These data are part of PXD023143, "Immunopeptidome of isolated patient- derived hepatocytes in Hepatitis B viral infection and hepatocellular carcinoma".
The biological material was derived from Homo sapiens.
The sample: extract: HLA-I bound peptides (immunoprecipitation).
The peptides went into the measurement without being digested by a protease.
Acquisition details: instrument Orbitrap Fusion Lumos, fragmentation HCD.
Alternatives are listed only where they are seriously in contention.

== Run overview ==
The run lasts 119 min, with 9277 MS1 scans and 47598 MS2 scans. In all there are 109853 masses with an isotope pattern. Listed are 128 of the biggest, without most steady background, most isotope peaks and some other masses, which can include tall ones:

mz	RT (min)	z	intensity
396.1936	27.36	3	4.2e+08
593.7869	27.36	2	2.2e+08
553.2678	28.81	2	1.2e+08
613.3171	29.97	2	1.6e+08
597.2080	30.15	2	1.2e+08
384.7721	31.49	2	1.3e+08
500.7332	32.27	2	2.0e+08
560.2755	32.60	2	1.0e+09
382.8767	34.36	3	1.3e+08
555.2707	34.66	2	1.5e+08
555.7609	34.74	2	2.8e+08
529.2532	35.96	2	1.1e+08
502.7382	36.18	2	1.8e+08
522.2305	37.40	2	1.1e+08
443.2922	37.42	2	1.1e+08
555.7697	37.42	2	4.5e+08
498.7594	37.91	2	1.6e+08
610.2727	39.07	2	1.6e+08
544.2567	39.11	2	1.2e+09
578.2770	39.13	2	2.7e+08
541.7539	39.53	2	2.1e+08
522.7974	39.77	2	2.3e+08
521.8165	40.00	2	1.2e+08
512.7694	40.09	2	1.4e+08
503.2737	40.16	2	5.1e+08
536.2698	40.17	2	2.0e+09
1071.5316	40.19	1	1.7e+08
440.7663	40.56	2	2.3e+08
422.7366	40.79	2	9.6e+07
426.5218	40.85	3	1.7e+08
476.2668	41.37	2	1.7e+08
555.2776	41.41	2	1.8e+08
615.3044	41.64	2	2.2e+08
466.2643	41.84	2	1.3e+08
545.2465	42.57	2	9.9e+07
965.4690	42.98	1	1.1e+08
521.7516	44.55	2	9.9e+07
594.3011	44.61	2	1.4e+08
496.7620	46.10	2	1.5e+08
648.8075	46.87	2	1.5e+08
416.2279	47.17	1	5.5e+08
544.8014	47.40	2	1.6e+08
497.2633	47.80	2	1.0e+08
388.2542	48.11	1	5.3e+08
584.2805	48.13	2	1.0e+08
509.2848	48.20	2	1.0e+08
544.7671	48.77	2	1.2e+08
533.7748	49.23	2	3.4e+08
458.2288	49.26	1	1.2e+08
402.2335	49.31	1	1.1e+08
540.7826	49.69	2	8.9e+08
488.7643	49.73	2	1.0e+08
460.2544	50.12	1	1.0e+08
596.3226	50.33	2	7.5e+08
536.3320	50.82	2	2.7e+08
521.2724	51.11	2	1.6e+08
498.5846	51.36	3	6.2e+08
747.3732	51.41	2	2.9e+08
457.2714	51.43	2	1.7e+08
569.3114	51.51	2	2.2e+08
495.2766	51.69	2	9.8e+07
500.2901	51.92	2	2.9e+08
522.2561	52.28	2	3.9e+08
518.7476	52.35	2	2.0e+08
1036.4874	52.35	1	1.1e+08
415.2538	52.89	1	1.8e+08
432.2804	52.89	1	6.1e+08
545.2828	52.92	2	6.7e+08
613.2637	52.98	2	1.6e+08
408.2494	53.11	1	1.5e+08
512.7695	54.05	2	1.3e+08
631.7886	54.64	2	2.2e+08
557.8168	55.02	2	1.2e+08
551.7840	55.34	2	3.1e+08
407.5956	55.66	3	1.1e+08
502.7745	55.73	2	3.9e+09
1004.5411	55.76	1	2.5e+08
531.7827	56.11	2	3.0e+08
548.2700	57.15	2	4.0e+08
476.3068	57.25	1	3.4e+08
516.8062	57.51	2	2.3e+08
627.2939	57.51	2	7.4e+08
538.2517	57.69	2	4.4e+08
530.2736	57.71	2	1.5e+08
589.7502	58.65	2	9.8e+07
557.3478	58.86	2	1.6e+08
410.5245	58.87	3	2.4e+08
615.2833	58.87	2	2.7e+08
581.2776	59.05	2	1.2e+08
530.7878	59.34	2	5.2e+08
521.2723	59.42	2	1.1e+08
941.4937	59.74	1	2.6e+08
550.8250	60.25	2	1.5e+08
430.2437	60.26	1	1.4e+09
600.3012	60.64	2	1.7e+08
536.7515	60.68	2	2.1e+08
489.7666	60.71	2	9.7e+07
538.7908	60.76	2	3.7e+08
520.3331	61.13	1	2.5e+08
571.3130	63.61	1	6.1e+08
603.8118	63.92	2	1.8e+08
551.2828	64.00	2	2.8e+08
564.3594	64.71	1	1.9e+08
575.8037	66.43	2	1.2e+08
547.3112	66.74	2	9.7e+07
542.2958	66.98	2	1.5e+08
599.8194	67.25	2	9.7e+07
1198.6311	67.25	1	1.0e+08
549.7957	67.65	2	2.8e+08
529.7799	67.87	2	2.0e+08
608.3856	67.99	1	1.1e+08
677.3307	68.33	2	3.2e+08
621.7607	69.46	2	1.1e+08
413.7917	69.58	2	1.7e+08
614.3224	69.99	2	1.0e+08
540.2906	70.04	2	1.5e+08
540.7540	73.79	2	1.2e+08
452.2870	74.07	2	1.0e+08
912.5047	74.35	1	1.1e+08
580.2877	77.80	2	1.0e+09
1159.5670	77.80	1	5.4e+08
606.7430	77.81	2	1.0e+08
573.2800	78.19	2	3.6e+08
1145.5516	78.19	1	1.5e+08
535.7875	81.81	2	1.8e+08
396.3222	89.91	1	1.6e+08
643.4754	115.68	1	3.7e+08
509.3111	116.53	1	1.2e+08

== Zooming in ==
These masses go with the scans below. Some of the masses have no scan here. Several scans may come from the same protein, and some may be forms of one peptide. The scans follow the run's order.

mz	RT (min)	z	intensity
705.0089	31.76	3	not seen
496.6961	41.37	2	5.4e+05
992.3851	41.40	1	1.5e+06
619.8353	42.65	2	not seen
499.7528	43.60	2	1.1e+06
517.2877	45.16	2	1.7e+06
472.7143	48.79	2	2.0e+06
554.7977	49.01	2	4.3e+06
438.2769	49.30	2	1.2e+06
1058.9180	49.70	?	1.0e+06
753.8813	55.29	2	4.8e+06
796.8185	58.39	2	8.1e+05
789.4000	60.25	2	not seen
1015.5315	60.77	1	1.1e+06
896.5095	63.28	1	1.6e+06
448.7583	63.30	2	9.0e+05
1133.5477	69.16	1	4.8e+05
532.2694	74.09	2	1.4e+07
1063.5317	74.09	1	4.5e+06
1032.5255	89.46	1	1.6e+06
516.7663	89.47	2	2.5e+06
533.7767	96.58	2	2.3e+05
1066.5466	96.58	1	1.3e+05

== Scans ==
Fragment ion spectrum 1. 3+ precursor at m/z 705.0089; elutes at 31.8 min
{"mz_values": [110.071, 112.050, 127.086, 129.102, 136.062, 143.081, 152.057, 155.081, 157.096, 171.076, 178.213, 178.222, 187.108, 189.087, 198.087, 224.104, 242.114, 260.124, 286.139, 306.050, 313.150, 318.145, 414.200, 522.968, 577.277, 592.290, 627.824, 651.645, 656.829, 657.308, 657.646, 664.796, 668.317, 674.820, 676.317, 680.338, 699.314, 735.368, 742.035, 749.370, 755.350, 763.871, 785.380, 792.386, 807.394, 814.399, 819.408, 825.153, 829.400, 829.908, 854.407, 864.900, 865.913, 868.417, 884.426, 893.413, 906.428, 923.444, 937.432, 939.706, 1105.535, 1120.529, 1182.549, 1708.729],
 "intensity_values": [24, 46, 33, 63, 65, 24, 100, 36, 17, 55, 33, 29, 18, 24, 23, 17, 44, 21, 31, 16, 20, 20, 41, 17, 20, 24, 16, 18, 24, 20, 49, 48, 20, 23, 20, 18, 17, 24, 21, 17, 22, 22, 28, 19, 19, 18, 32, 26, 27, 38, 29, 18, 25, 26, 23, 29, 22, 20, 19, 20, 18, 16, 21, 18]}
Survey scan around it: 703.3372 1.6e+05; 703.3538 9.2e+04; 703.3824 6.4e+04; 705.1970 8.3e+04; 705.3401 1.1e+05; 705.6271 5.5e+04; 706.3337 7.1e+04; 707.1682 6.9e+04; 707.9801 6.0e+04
Top hit: not identified

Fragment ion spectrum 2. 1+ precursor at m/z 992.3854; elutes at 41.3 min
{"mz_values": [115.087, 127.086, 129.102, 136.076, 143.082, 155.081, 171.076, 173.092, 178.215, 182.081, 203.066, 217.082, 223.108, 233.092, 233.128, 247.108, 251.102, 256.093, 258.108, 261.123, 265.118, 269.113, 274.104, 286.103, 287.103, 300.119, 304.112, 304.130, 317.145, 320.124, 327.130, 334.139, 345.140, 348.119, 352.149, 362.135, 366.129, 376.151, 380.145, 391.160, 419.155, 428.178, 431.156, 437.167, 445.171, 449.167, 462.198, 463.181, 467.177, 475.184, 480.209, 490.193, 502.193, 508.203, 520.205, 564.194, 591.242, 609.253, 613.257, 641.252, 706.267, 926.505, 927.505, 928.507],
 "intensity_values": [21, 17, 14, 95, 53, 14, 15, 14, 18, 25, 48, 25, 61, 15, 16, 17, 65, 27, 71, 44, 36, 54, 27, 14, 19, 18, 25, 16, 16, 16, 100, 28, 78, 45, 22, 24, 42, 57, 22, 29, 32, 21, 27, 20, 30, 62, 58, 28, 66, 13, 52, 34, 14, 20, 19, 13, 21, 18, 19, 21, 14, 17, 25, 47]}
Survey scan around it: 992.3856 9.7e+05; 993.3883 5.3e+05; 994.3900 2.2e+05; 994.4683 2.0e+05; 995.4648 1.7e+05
Top hit: AADSYTDSY (almost certain, 99%)
Source protein: Protein SON (SON, P18583)
Ion assignments:
115.087 a2
136.076 Y immonium
143.082 b2
182.081 y1
251.102 y2-H2O
256.093 int. ADS-H2O
258.108 b3
269.113 y2
274.104 int. ADS
286.103 int. TDS-H2O
304.112 int. TDS
317.145 a4
327.130 b4-H2O
334.139 int. SYT-H2O
345.140 b4
352.149 int. SYT
362.135 int. YTD-H2O
366.129 y3-H2O
380.145 int. YTD
437.167 int. ADSY
467.177 y4-H2O
480.209 a5
490.193 b5-H2O
508.203 b5
591.242 b6-H2O
609.253 b6
706.267 b7-H2O

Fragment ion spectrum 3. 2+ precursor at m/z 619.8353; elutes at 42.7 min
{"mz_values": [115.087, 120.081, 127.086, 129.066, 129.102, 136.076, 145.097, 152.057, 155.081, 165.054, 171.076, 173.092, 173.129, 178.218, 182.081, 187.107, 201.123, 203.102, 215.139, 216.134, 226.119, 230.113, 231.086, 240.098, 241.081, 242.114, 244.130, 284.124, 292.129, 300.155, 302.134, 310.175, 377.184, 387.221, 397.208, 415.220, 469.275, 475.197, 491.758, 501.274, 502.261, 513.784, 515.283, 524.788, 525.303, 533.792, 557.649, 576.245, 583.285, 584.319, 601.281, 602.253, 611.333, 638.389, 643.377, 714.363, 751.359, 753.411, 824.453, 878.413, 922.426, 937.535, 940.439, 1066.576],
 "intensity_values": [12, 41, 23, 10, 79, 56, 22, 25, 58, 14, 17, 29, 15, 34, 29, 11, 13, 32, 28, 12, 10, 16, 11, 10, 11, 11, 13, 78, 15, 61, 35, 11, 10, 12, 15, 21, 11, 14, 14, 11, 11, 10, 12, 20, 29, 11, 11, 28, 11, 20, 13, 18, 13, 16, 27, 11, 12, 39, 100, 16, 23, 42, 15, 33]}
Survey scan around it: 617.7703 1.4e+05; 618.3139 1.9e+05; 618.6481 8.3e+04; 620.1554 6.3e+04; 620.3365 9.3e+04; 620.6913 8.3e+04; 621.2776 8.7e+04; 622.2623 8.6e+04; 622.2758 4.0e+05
Top hit: ATEIADIKSKY (almost certain, 99%)
Source protein: Early endosome antigen 1 (EEA1, Q15075)
Ion assignments:
136.076 Y immonium
145.097 a2
155.081 b2-H2O
173.092 b2
182.081 y1
216.134 int. KS
284.124 b3-H2O
300.155 int. IAD
302.134 b3
310.175 y2
387.221 a4
397.208 y3
415.220 b4
469.275 y8^2
524.788 y9-H2O^2
525.303 y4
533.792 y9^2
584.319 y10^2
601.281 b6
638.389 y5
714.363 b7
753.411 y6
824.453 y7
937.535 y8
1066.576 y9

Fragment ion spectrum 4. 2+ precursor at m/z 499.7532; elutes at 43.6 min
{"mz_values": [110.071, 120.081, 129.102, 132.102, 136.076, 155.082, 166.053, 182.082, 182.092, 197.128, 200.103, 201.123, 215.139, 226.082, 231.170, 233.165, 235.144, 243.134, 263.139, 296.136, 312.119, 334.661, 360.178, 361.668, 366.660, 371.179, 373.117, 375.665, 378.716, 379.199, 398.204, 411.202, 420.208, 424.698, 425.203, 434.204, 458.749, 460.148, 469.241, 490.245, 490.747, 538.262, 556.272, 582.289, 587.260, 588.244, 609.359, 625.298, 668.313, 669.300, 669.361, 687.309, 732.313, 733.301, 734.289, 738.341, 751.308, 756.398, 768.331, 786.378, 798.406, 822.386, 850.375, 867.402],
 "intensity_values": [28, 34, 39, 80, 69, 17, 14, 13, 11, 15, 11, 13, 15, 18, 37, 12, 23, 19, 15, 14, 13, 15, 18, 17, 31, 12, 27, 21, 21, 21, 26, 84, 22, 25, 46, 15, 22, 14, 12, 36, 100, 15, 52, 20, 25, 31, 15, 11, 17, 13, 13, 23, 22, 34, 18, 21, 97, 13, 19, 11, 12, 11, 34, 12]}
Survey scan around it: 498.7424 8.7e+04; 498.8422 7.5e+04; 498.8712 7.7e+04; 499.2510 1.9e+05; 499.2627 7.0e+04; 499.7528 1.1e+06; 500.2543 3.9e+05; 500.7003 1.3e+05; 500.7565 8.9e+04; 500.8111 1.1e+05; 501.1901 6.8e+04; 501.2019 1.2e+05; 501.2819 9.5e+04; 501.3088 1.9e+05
Top hit: QNM(ox)SKYVL (almost certain, 99%)
Source protein: GPN-loop GTPase 1 (GPN1, Q9HCN4)
Ion assignments:
132.102 y1
136.076 Y immonium
226.082 b2-NH3
231.170 y2
235.144 int. YV-CO
263.139 int. YV
373.117 b3-NH3
375.665 b6-H2O^2
379.199 int. SKY
425.203 b7-H2O^2
434.204 b7^2
460.148 b4-NH3
490.747 parent-H2O^2
587.260 b5-H2O
588.244 b5-NH3
609.359 y5
751.308 b6-NH3
756.398 y6
768.331 b6
850.375 b7-NH3
867.402 b7

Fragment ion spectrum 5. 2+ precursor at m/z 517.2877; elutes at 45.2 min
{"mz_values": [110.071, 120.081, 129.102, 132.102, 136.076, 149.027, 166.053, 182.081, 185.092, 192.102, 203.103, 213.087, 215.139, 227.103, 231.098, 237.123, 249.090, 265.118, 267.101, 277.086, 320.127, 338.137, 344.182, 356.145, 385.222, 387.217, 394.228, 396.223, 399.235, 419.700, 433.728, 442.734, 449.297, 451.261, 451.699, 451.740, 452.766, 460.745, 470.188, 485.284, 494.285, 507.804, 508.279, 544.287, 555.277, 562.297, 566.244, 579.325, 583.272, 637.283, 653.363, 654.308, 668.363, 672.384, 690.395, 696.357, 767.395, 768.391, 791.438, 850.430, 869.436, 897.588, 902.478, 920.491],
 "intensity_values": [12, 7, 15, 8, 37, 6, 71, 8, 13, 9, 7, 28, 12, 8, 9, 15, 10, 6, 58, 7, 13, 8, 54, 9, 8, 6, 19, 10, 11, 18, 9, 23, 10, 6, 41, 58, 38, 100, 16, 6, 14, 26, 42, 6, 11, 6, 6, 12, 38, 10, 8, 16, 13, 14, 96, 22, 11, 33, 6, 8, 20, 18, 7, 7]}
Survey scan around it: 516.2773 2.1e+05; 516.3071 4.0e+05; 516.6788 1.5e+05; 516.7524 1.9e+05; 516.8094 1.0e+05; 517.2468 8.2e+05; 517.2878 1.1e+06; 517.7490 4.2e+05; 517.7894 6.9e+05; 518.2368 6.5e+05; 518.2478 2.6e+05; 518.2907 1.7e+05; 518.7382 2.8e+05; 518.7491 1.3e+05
Top hit: ELRYKPDL (almost certain, 99%)
Source protein: Protein SON (SON, P18583)
Ion assignments:
132.102 y1
136.076 Y immonium
215.139 a2
344.182 y3
385.222 b6-H2O^2
387.217 y6-H2O^2
394.228 b6^2
396.223 y6^2
399.235 b3
442.734 b7-H2O^2
451.740 b7^2
452.766 y7^2
508.279 parent-H2O^2
544.287 b4-H2O
562.297 b4
672.384 b5-H2O
690.395 b5
791.438 y6
902.478 b7
Looks chimeric with: IPEENIATM(ox)/2 at m/z 517.25, with y1 166.053, y2 267.101, y3 338.137, b5 583.272, b6 696.357, b7 767.395

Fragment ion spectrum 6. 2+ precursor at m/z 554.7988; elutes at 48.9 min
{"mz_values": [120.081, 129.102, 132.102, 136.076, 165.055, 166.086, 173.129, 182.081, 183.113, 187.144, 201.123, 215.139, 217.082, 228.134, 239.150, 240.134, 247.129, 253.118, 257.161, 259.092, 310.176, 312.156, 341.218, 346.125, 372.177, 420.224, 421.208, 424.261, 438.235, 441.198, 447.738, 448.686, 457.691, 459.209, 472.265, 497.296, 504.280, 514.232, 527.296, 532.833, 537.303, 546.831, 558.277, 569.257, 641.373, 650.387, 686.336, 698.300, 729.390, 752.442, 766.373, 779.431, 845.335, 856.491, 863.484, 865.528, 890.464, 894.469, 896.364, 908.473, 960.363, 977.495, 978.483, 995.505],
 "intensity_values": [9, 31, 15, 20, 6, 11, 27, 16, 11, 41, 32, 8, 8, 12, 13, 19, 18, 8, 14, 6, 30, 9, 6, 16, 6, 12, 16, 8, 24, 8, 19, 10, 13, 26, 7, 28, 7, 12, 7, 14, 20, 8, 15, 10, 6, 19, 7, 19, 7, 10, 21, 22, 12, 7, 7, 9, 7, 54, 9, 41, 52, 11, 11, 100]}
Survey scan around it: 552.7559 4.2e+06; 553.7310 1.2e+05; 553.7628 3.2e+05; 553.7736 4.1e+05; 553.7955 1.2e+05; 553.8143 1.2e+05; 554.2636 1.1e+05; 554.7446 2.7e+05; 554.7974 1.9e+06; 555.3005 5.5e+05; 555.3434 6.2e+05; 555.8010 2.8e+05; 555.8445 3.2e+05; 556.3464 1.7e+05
Top hit: ISEELVQKY (almost certain, 99%)
Source protein: Reticulon-4 (RTN4, Q9NQC3)
Ion assignments:
136.076 Y immonium
173.129 a2
182.081 y1
183.113 b2-H2O
201.123 b2
217.082 int. SE
228.134 int. VQ
257.161 int. QK
259.092 int. EE
310.176 y2
312.156 b3-H2O
341.218 int. LVQ
346.125 int. SEE
372.177 int. EEL
420.224 y3-H2O
421.208 y3-NH3
438.235 y3
441.198 b4-H2O
459.209 b4
537.303 y4
650.387 y5
779.431 y6
890.464 y7-H2O
908.473 y7
977.495 y8-H2O
978.483 y8-NH3
995.505 y8

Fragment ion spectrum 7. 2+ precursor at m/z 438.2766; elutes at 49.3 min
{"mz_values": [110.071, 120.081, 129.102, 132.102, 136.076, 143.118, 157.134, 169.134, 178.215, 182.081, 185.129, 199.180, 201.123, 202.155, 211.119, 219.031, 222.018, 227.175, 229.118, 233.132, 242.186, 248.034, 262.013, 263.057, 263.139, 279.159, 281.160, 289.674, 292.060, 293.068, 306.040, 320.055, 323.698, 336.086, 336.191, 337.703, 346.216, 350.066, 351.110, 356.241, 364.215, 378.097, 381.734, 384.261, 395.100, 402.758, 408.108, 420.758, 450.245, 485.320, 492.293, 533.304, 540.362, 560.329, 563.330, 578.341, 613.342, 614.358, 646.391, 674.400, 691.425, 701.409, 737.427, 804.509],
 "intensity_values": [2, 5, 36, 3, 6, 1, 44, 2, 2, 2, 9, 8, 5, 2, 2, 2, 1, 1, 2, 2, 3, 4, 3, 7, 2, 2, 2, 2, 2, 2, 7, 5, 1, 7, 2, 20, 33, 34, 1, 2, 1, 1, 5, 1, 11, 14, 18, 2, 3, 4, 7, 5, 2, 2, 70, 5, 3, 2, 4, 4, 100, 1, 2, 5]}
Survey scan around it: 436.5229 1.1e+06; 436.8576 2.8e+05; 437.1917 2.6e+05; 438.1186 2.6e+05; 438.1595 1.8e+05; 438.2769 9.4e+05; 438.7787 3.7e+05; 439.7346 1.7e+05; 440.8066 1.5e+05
Top hit: ALKARFGL (almost certain, 99%)
Source protein: Protein PAXX (PAXX, Q9BUH6)
Ion assignments:
120.081 F immonium
132.102 y1
157.134 a2
185.129 b2
242.186 int. LK
336.191 y3
337.703 y6-NH3^2
346.216 y6^2
356.241 int. KAR
364.215 b7-NH3^2
384.261 b4
402.758 y7^2
492.293 y4
540.362 b5
563.330 y5
674.400 y6-NH3
691.425 y6
804.509 y7

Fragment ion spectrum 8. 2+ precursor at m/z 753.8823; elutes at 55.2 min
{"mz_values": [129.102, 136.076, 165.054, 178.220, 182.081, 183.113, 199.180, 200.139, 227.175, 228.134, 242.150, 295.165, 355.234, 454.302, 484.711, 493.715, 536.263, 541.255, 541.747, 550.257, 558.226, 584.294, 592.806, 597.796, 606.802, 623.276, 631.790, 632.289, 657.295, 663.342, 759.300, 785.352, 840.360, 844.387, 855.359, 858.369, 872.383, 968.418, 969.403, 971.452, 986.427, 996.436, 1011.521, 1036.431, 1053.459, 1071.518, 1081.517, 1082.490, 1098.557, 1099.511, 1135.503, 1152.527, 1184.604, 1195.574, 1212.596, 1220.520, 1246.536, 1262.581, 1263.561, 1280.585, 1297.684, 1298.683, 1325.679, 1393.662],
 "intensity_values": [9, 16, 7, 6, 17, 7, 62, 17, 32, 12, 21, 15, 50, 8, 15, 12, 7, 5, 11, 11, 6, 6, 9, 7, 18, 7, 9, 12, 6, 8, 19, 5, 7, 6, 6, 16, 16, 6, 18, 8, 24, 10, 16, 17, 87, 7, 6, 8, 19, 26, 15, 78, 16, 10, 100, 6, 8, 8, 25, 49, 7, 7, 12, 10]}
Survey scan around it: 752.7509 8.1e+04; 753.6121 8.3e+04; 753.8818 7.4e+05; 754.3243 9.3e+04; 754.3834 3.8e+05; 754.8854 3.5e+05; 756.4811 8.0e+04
Top hit: ILQVGNRDDSNLY (almost certain, 99%)
Source protein: C-1-tetrahydrofolate synthase, cytoplasmic (MTHFD1, P11586)
Ion assignments:
136.076 Y immonium
182.081 y1
199.180 a2
200.139 int. QV-CO
227.175 b2
228.134 int. QV
242.150 int. LQ
295.165 y2
355.234 b3
454.302 b4
597.796 b11-H2O^2
606.802 b11^2
631.790 y11-H2O^2
632.289 y11-NH3^2
663.342 b12^2
996.436 y8
1011.521 b9
1036.431 y9-NH3
1053.459 y9
1081.517 b10-NH3
1098.557 b10
1135.503 y10-NH3
1152.527 y10
1184.604 a11
1195.574 b11-NH3
1212.596 b11
1262.581 y11-H2O
1263.561 y11-NH3
1280.585 y11
1297.684 a12
1298.683 a12 iso1
1325.679 b12
1393.662 y12

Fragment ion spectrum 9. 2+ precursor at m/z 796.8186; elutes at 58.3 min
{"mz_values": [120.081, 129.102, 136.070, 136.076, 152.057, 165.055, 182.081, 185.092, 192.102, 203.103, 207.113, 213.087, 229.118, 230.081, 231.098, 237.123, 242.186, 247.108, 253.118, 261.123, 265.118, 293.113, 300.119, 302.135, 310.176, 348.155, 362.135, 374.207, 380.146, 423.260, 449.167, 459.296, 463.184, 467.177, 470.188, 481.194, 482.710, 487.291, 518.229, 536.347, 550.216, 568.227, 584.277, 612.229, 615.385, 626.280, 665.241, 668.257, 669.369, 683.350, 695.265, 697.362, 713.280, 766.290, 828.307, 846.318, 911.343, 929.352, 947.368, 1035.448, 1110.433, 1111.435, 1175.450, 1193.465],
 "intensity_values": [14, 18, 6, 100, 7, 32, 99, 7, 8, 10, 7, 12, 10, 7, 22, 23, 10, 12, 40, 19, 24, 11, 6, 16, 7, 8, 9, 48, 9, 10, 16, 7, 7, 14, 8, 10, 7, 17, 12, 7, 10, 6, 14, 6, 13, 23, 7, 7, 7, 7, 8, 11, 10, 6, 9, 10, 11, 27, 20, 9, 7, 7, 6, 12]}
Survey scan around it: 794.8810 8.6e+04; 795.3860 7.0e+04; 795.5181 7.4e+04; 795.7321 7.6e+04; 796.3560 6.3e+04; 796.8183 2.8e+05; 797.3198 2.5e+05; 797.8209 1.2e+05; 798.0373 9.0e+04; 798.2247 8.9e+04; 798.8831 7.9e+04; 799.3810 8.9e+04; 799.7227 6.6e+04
Top hit: YTDSYTDTYTEAY (almost certain, 99%)
Source protein: Protein SON (SON, P18583)
Ion assignments:
136.076 Y immonium
182.081 y1
203.103 int. TE-CO
213.087 int. TE-H2O
231.098 int. TE
237.123 a2
247.108 b2-H2O
253.118 y2
265.118 b2
302.135 int. TEA
362.135 b3-H2O
380.146 b3
449.167 b4-H2O
467.177 b4
481.194 int. YTDT
612.229 b5-H2O
713.280 b6-H2O
828.307 b7-H2O
846.318 b7
929.352 b8-H2O
947.368 b8
1110.433 b9
1111.435 b9 iso1
1193.465 b10-H2O

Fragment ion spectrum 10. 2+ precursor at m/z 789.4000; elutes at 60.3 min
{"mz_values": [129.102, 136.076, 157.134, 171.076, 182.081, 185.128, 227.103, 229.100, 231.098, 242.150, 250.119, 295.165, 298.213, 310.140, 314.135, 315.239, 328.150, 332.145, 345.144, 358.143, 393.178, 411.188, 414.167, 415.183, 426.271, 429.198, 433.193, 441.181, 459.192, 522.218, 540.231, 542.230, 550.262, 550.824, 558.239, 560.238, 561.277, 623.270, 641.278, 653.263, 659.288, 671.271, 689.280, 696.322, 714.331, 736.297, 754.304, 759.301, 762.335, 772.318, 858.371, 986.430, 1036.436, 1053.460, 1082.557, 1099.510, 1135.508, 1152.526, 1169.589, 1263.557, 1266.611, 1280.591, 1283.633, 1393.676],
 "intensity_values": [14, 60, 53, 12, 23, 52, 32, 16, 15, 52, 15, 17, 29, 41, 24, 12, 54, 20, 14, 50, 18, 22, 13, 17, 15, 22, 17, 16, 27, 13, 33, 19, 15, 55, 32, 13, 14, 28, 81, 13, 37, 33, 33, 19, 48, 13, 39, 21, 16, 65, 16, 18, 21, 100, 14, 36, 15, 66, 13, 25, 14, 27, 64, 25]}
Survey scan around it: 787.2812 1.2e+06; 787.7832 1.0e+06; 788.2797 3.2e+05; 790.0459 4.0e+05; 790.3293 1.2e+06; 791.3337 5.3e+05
Relative to scan 8, this peptide measures about 71.04 Da heavier. The peaks in common include scan 8's y1, y2, y9, y10, y11 and y12. Shifted by that mass: that scan's b2 to 298.213 (b3 here), b3 to 426.271 (b4 here), b9 to 1082.557 (b10 here), b10 to 1169.589 (b11 here), b11 to 1283.633 (b12 here).
Top hit: AILQVGNRDDSNLY (almost certain, 99%)
Source protein: C-1-tetrahydrofolate synthase, cytoplasmic (MTHFD1, P11586)
Ion assignments:
136.076 Y immonium
157.134 a2
182.081 y1
185.128 b2
295.165 y2
298.213 b3
426.271 b4
433.193 y7-NH3^2
1036.436 y9-NH3
1053.460 y9
1082.557 b10
1135.508 y10-NH3
1152.526 y10
1169.589 b11
1263.557 y11-NH3
1266.611 b12-NH3
1280.591 y11
1283.633 b12
1393.676 y12

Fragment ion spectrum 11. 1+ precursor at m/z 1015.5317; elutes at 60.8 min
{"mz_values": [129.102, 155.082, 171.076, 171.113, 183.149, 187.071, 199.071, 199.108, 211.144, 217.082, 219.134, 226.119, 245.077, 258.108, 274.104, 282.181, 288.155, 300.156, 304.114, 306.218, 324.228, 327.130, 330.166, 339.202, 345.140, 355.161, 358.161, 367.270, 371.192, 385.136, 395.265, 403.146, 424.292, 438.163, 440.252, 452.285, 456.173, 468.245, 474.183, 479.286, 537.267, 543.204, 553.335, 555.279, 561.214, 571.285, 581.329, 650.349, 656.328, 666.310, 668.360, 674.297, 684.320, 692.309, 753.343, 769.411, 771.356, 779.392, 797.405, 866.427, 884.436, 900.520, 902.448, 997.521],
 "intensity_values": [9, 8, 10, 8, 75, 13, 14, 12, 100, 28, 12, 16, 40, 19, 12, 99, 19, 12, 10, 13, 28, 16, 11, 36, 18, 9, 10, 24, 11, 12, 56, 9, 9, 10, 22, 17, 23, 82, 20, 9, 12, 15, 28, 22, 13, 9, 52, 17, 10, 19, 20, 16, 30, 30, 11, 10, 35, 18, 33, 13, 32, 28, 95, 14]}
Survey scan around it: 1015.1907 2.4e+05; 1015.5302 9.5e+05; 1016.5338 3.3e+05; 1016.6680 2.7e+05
Top hit: IPIAGESESL (almost certain, 99%)
Source protein: EEIG family member 2 (EEIG2, Q5T8I3)
Ion assignments:
183.149 a2
187.071 int. GE
199.071 int. ES-H2O
211.144 b2
217.082 int. ES
219.134 y2
258.108 int. AGE
274.104 int. GES
282.181 int. PIA
304.114 int. SES
324.228 b3
330.166 y3-H2O
339.202 int. PIAG
345.140 int. AGES
367.270 a4
371.192 int. IAGE
395.265 b4
403.146 int. GESE
424.292 a5
452.285 b5
468.245 int. PIAGE
553.335 a6
555.279 int. PIAGES
581.329 b6
650.349 b7-H2O
668.360 b7
674.297 y7-H2O
692.309 y7
769.411 a8
779.392 b8-H2O
797.405 b8
866.427 b9-H2O
884.436 b9
902.448 y9
997.521 parent-H2O

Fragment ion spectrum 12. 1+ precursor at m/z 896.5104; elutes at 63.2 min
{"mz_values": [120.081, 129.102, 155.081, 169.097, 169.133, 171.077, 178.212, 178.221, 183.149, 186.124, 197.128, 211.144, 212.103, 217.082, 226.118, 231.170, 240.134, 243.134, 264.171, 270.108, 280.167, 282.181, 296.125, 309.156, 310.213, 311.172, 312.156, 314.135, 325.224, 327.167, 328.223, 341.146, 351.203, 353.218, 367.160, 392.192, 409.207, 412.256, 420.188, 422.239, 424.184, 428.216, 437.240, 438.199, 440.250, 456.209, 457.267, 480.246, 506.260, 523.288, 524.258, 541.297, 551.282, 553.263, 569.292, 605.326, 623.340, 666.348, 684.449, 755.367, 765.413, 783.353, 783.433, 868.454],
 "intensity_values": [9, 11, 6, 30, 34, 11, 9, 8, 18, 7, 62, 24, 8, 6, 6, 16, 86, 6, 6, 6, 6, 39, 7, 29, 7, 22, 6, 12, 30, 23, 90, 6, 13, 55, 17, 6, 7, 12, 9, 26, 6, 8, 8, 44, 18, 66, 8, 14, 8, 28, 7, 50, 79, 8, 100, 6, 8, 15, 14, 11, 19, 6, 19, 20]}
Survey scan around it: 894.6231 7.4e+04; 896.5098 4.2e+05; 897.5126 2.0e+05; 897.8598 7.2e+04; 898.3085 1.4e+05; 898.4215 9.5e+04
Top hit: LPAASEPVI (almost certain, 99%)
Source protein: Reticulon-4 (RTN4, Q9NQC3)
Ion assignments:
183.149 a2
211.144 b2
231.170 y2
240.134 int. PAA
282.181 b3
296.125 int. SEP-H2O
310.213 y3-H2O
314.135 int. SEP
325.224 a4
327.167 int. PAAS
328.223 y3
353.218 b4
412.256 a5
422.239 b5-H2O
440.250 b5
456.209 int. PAASE
457.267 y4
541.297 a6
551.282 b6-H2O
553.263 int. PAASEP
569.292 b6
666.348 b7
765.413 b8

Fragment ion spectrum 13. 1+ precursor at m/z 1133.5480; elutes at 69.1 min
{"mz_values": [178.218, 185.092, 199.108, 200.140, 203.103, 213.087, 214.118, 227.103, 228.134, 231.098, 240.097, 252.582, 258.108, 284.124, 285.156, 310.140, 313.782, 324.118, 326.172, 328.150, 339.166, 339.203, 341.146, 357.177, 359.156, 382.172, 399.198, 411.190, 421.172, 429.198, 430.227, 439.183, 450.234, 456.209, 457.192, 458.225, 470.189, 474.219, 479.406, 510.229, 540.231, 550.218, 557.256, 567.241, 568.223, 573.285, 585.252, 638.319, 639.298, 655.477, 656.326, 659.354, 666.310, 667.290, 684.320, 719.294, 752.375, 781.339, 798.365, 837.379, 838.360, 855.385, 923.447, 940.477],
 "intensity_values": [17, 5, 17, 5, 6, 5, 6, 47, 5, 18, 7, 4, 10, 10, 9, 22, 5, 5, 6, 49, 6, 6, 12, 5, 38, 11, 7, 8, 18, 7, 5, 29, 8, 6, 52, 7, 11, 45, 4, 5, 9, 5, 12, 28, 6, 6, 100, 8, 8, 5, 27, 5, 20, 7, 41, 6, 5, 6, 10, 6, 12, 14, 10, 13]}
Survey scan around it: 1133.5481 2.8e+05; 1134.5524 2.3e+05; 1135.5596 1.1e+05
Top hit: PETEQVNGLF (almost certain, 99%)
Source protein: C-1-tetrahydrofolate synthase, cytoplasmic (MTHFD1, P11586)
Ion assignments:
199.108 a2
200.140 int. QV-CO
203.103 int. ET-CO
213.087 int. ET-H2O
214.118 int. VN
227.103 b2
228.134 int. QV
231.098 int. ET
240.097 int. EQ-H2O
258.108 int. EQ
285.156 int. NGL
328.150 b3
339.166 int. EQV-H2O
341.146 int. TEQ-H2O
357.177 int. EQV
359.156 int. TEQ
399.198 int. QVNG
429.198 a4
450.234 y4
457.192 b4
458.225 int. TEQV
557.256 a5
567.241 b5-H2O
568.223 b5-NH3
585.252 b5
656.326 a6
666.310 b6-H2O
667.290 b6-NH3
684.320 b6
781.339 b7-NH3
798.365 b7
837.379 b8-H2O
838.360 b8-NH3
855.385 b8

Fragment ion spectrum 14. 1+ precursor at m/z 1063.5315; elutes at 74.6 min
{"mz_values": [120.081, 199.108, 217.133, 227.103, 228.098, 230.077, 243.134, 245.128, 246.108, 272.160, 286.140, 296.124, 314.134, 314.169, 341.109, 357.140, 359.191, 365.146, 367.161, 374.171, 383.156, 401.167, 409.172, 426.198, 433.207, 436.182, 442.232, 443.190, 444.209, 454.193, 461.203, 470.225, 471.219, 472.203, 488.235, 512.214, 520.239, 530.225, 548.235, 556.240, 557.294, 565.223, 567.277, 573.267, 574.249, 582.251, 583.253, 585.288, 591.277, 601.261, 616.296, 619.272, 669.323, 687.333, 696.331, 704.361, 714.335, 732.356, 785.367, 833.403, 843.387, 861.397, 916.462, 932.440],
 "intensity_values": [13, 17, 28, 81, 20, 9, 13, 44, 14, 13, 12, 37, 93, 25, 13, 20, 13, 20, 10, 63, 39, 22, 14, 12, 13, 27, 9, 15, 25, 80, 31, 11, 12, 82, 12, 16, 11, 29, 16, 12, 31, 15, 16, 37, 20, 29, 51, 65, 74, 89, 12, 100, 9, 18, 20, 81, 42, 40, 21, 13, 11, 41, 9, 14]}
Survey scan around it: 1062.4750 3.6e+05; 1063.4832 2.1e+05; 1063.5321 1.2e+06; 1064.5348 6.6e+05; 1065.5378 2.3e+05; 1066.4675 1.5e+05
Top hit: FPESSAIEAL (almost certain, 99%)
Source protein: Protein SON (SON, P18583)
Ion assignments:
120.081 F immonium
217.133 a2
228.098 int. SSA-H2O
245.128 b2
246.108 int. SSA
272.160 int. SAI
296.124 int. PES-H2O
314.134 int. PES
314.169 y3-H2O
359.191 int. SSAI
374.171 b3
401.167 int. PESS
433.207 a4
461.203 b4
472.203 int. PESSA
520.239 a5
530.225 b5-H2O
548.235 b5
585.288 int. PESSAI
591.277 a6
601.261 b6-H2O
619.272 b6
704.361 a7
732.356 b7
833.403 a8
843.387 b8-H2O
861.397 b8
916.462 y9
932.440 b9

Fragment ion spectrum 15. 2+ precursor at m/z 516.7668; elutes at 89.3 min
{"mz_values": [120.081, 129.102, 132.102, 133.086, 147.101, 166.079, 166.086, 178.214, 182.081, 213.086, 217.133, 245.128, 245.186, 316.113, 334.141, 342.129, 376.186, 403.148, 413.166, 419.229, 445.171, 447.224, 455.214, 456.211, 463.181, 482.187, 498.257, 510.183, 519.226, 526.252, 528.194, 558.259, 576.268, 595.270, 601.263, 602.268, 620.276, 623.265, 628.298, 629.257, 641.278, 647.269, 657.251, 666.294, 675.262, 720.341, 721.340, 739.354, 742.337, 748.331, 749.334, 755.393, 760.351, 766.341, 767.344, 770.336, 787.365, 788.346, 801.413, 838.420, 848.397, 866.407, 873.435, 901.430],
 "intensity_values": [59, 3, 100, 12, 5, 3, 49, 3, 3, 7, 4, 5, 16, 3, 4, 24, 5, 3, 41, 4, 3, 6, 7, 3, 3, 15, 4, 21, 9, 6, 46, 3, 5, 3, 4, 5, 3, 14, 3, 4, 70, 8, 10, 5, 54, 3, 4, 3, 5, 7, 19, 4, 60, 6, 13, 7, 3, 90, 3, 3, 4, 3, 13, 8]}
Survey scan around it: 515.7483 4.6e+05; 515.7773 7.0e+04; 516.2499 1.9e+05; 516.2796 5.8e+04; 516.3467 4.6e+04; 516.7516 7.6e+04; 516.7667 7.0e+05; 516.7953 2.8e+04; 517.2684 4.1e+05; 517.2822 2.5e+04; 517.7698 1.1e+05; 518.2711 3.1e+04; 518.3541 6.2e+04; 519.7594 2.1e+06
Top hit: IPDEADFLL (highly likely, 90%)
Source protein: Caspase-8 (CASP8, Q14790)
Ion assignments:
120.081 F immonium
132.102 y1
213.086 int. PD
245.186 y2
316.113 int. DEA
334.141 int. ADF
342.129 int. PDE
376.186 int. DFL
413.166 int. PDEA
447.224 int. ADFL
455.214 b4
463.181 int. EADF
498.257 a5
526.252 b5
528.194 int. PDEAD
623.265 b6-H2O
641.278 b6
675.262 int. PDEADF
760.351 a7
770.336 b7-H2O
788.346 b7
873.435 a8
901.430 b8

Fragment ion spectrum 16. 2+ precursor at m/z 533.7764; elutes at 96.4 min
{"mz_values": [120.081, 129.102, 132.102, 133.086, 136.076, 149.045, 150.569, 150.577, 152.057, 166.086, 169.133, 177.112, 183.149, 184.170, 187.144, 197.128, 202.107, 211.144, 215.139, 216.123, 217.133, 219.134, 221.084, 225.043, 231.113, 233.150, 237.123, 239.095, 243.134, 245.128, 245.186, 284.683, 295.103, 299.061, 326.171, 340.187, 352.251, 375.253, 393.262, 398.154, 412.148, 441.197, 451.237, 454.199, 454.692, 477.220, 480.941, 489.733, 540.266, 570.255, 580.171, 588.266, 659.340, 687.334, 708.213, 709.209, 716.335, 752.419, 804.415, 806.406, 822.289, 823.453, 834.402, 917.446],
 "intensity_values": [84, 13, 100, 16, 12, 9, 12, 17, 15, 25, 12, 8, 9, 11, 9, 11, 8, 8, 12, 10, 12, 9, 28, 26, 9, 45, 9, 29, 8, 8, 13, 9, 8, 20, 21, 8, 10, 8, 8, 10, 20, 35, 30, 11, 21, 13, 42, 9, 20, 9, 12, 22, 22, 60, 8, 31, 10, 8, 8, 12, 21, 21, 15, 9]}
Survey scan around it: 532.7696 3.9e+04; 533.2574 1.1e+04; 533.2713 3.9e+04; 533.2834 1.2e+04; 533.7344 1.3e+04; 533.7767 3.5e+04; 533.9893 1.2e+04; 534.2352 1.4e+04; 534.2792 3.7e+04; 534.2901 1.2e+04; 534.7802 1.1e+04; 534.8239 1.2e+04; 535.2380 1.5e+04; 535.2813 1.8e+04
Top hit: FPVEDVFTL (almost certain, 99%)
Source protein: 2-oxoglutarate and iron-dependent oxygenase JMJD4 (JMJD4, Q9H9V9)
Ion assignments:
120.081 F immonium
132.102 y1
215.139 y2-H2O
217.133 a2
233.150 y2
245.128 b2
326.171 int. PVE
441.197 int. PVED
540.266 int. PVEDV
570.255 b5-H2O
588.266 b5
659.340 a6
687.334 b6
804.415 y7-H2O
806.406 a7
834.402 b7
917.446 b8-H2O

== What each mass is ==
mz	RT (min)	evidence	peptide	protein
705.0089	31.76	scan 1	no label	-
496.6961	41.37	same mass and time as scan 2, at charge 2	AADSYTDSY	SON
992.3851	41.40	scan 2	AADSYTDSY	SON
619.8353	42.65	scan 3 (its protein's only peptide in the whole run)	ATEIADIKSKY	EEA1 (rests on one peptide)
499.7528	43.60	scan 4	QNM(ox)SKYVL	GPN1
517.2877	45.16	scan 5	ELRYKPDL	SON
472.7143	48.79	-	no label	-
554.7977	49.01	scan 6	ISEELVQKY	RTN4
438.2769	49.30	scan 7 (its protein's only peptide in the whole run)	ALKARFGL	PAXX (rests on one peptide)
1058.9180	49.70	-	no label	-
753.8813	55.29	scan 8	ILQVGNRDDSNLY	MTHFD1
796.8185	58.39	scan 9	YTDSYTDTYTEAY	SON
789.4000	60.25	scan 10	AILQVGNRDDSNLY	MTHFD1
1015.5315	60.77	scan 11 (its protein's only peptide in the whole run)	IPIAGESESL	EEIG2 (rests on one peptide)
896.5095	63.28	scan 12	LPAASEPVI	RTN4
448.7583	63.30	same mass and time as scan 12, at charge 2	LPAASEPVI	RTN4
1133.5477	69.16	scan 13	PETEQVNGLF	MTHFD1
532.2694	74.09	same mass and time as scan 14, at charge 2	FPESSAIEAL	SON
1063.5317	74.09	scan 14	FPESSAIEAL	SON
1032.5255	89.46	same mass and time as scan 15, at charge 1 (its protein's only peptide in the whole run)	IPDEADFLL	CASP8 (rests on one peptide)
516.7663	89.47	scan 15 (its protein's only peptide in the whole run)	IPDEADFLL	CASP8 (rests on one peptide)
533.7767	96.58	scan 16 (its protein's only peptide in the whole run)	FPVEDVFTL	JMJD4 (rests on one peptide)
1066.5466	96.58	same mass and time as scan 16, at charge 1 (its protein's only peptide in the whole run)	FPVEDVFTL	JMJD4 (rests on one peptide)

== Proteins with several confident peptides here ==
- Scans 2, 5, 9 and 14: 4 peptides of Protein SON (SON, P18583). These scans cover residues 76-83, 328-337 and 1128-1144 of its 2426 residues.
- Scans 6 and 12: 2 peptides of Reticulon-4 (RTN4, Q9NQC3). These scans cover residues 192-200 and 1083-1091 of its 1192 residues.
- Scans 8, 10 and 13: 3 peptides of C-1-tetrahydrofolate synthase, cytoplasmic (MTHFD1, P11586). These scans cover residues 39-52 and 926-935 of its 935 residues.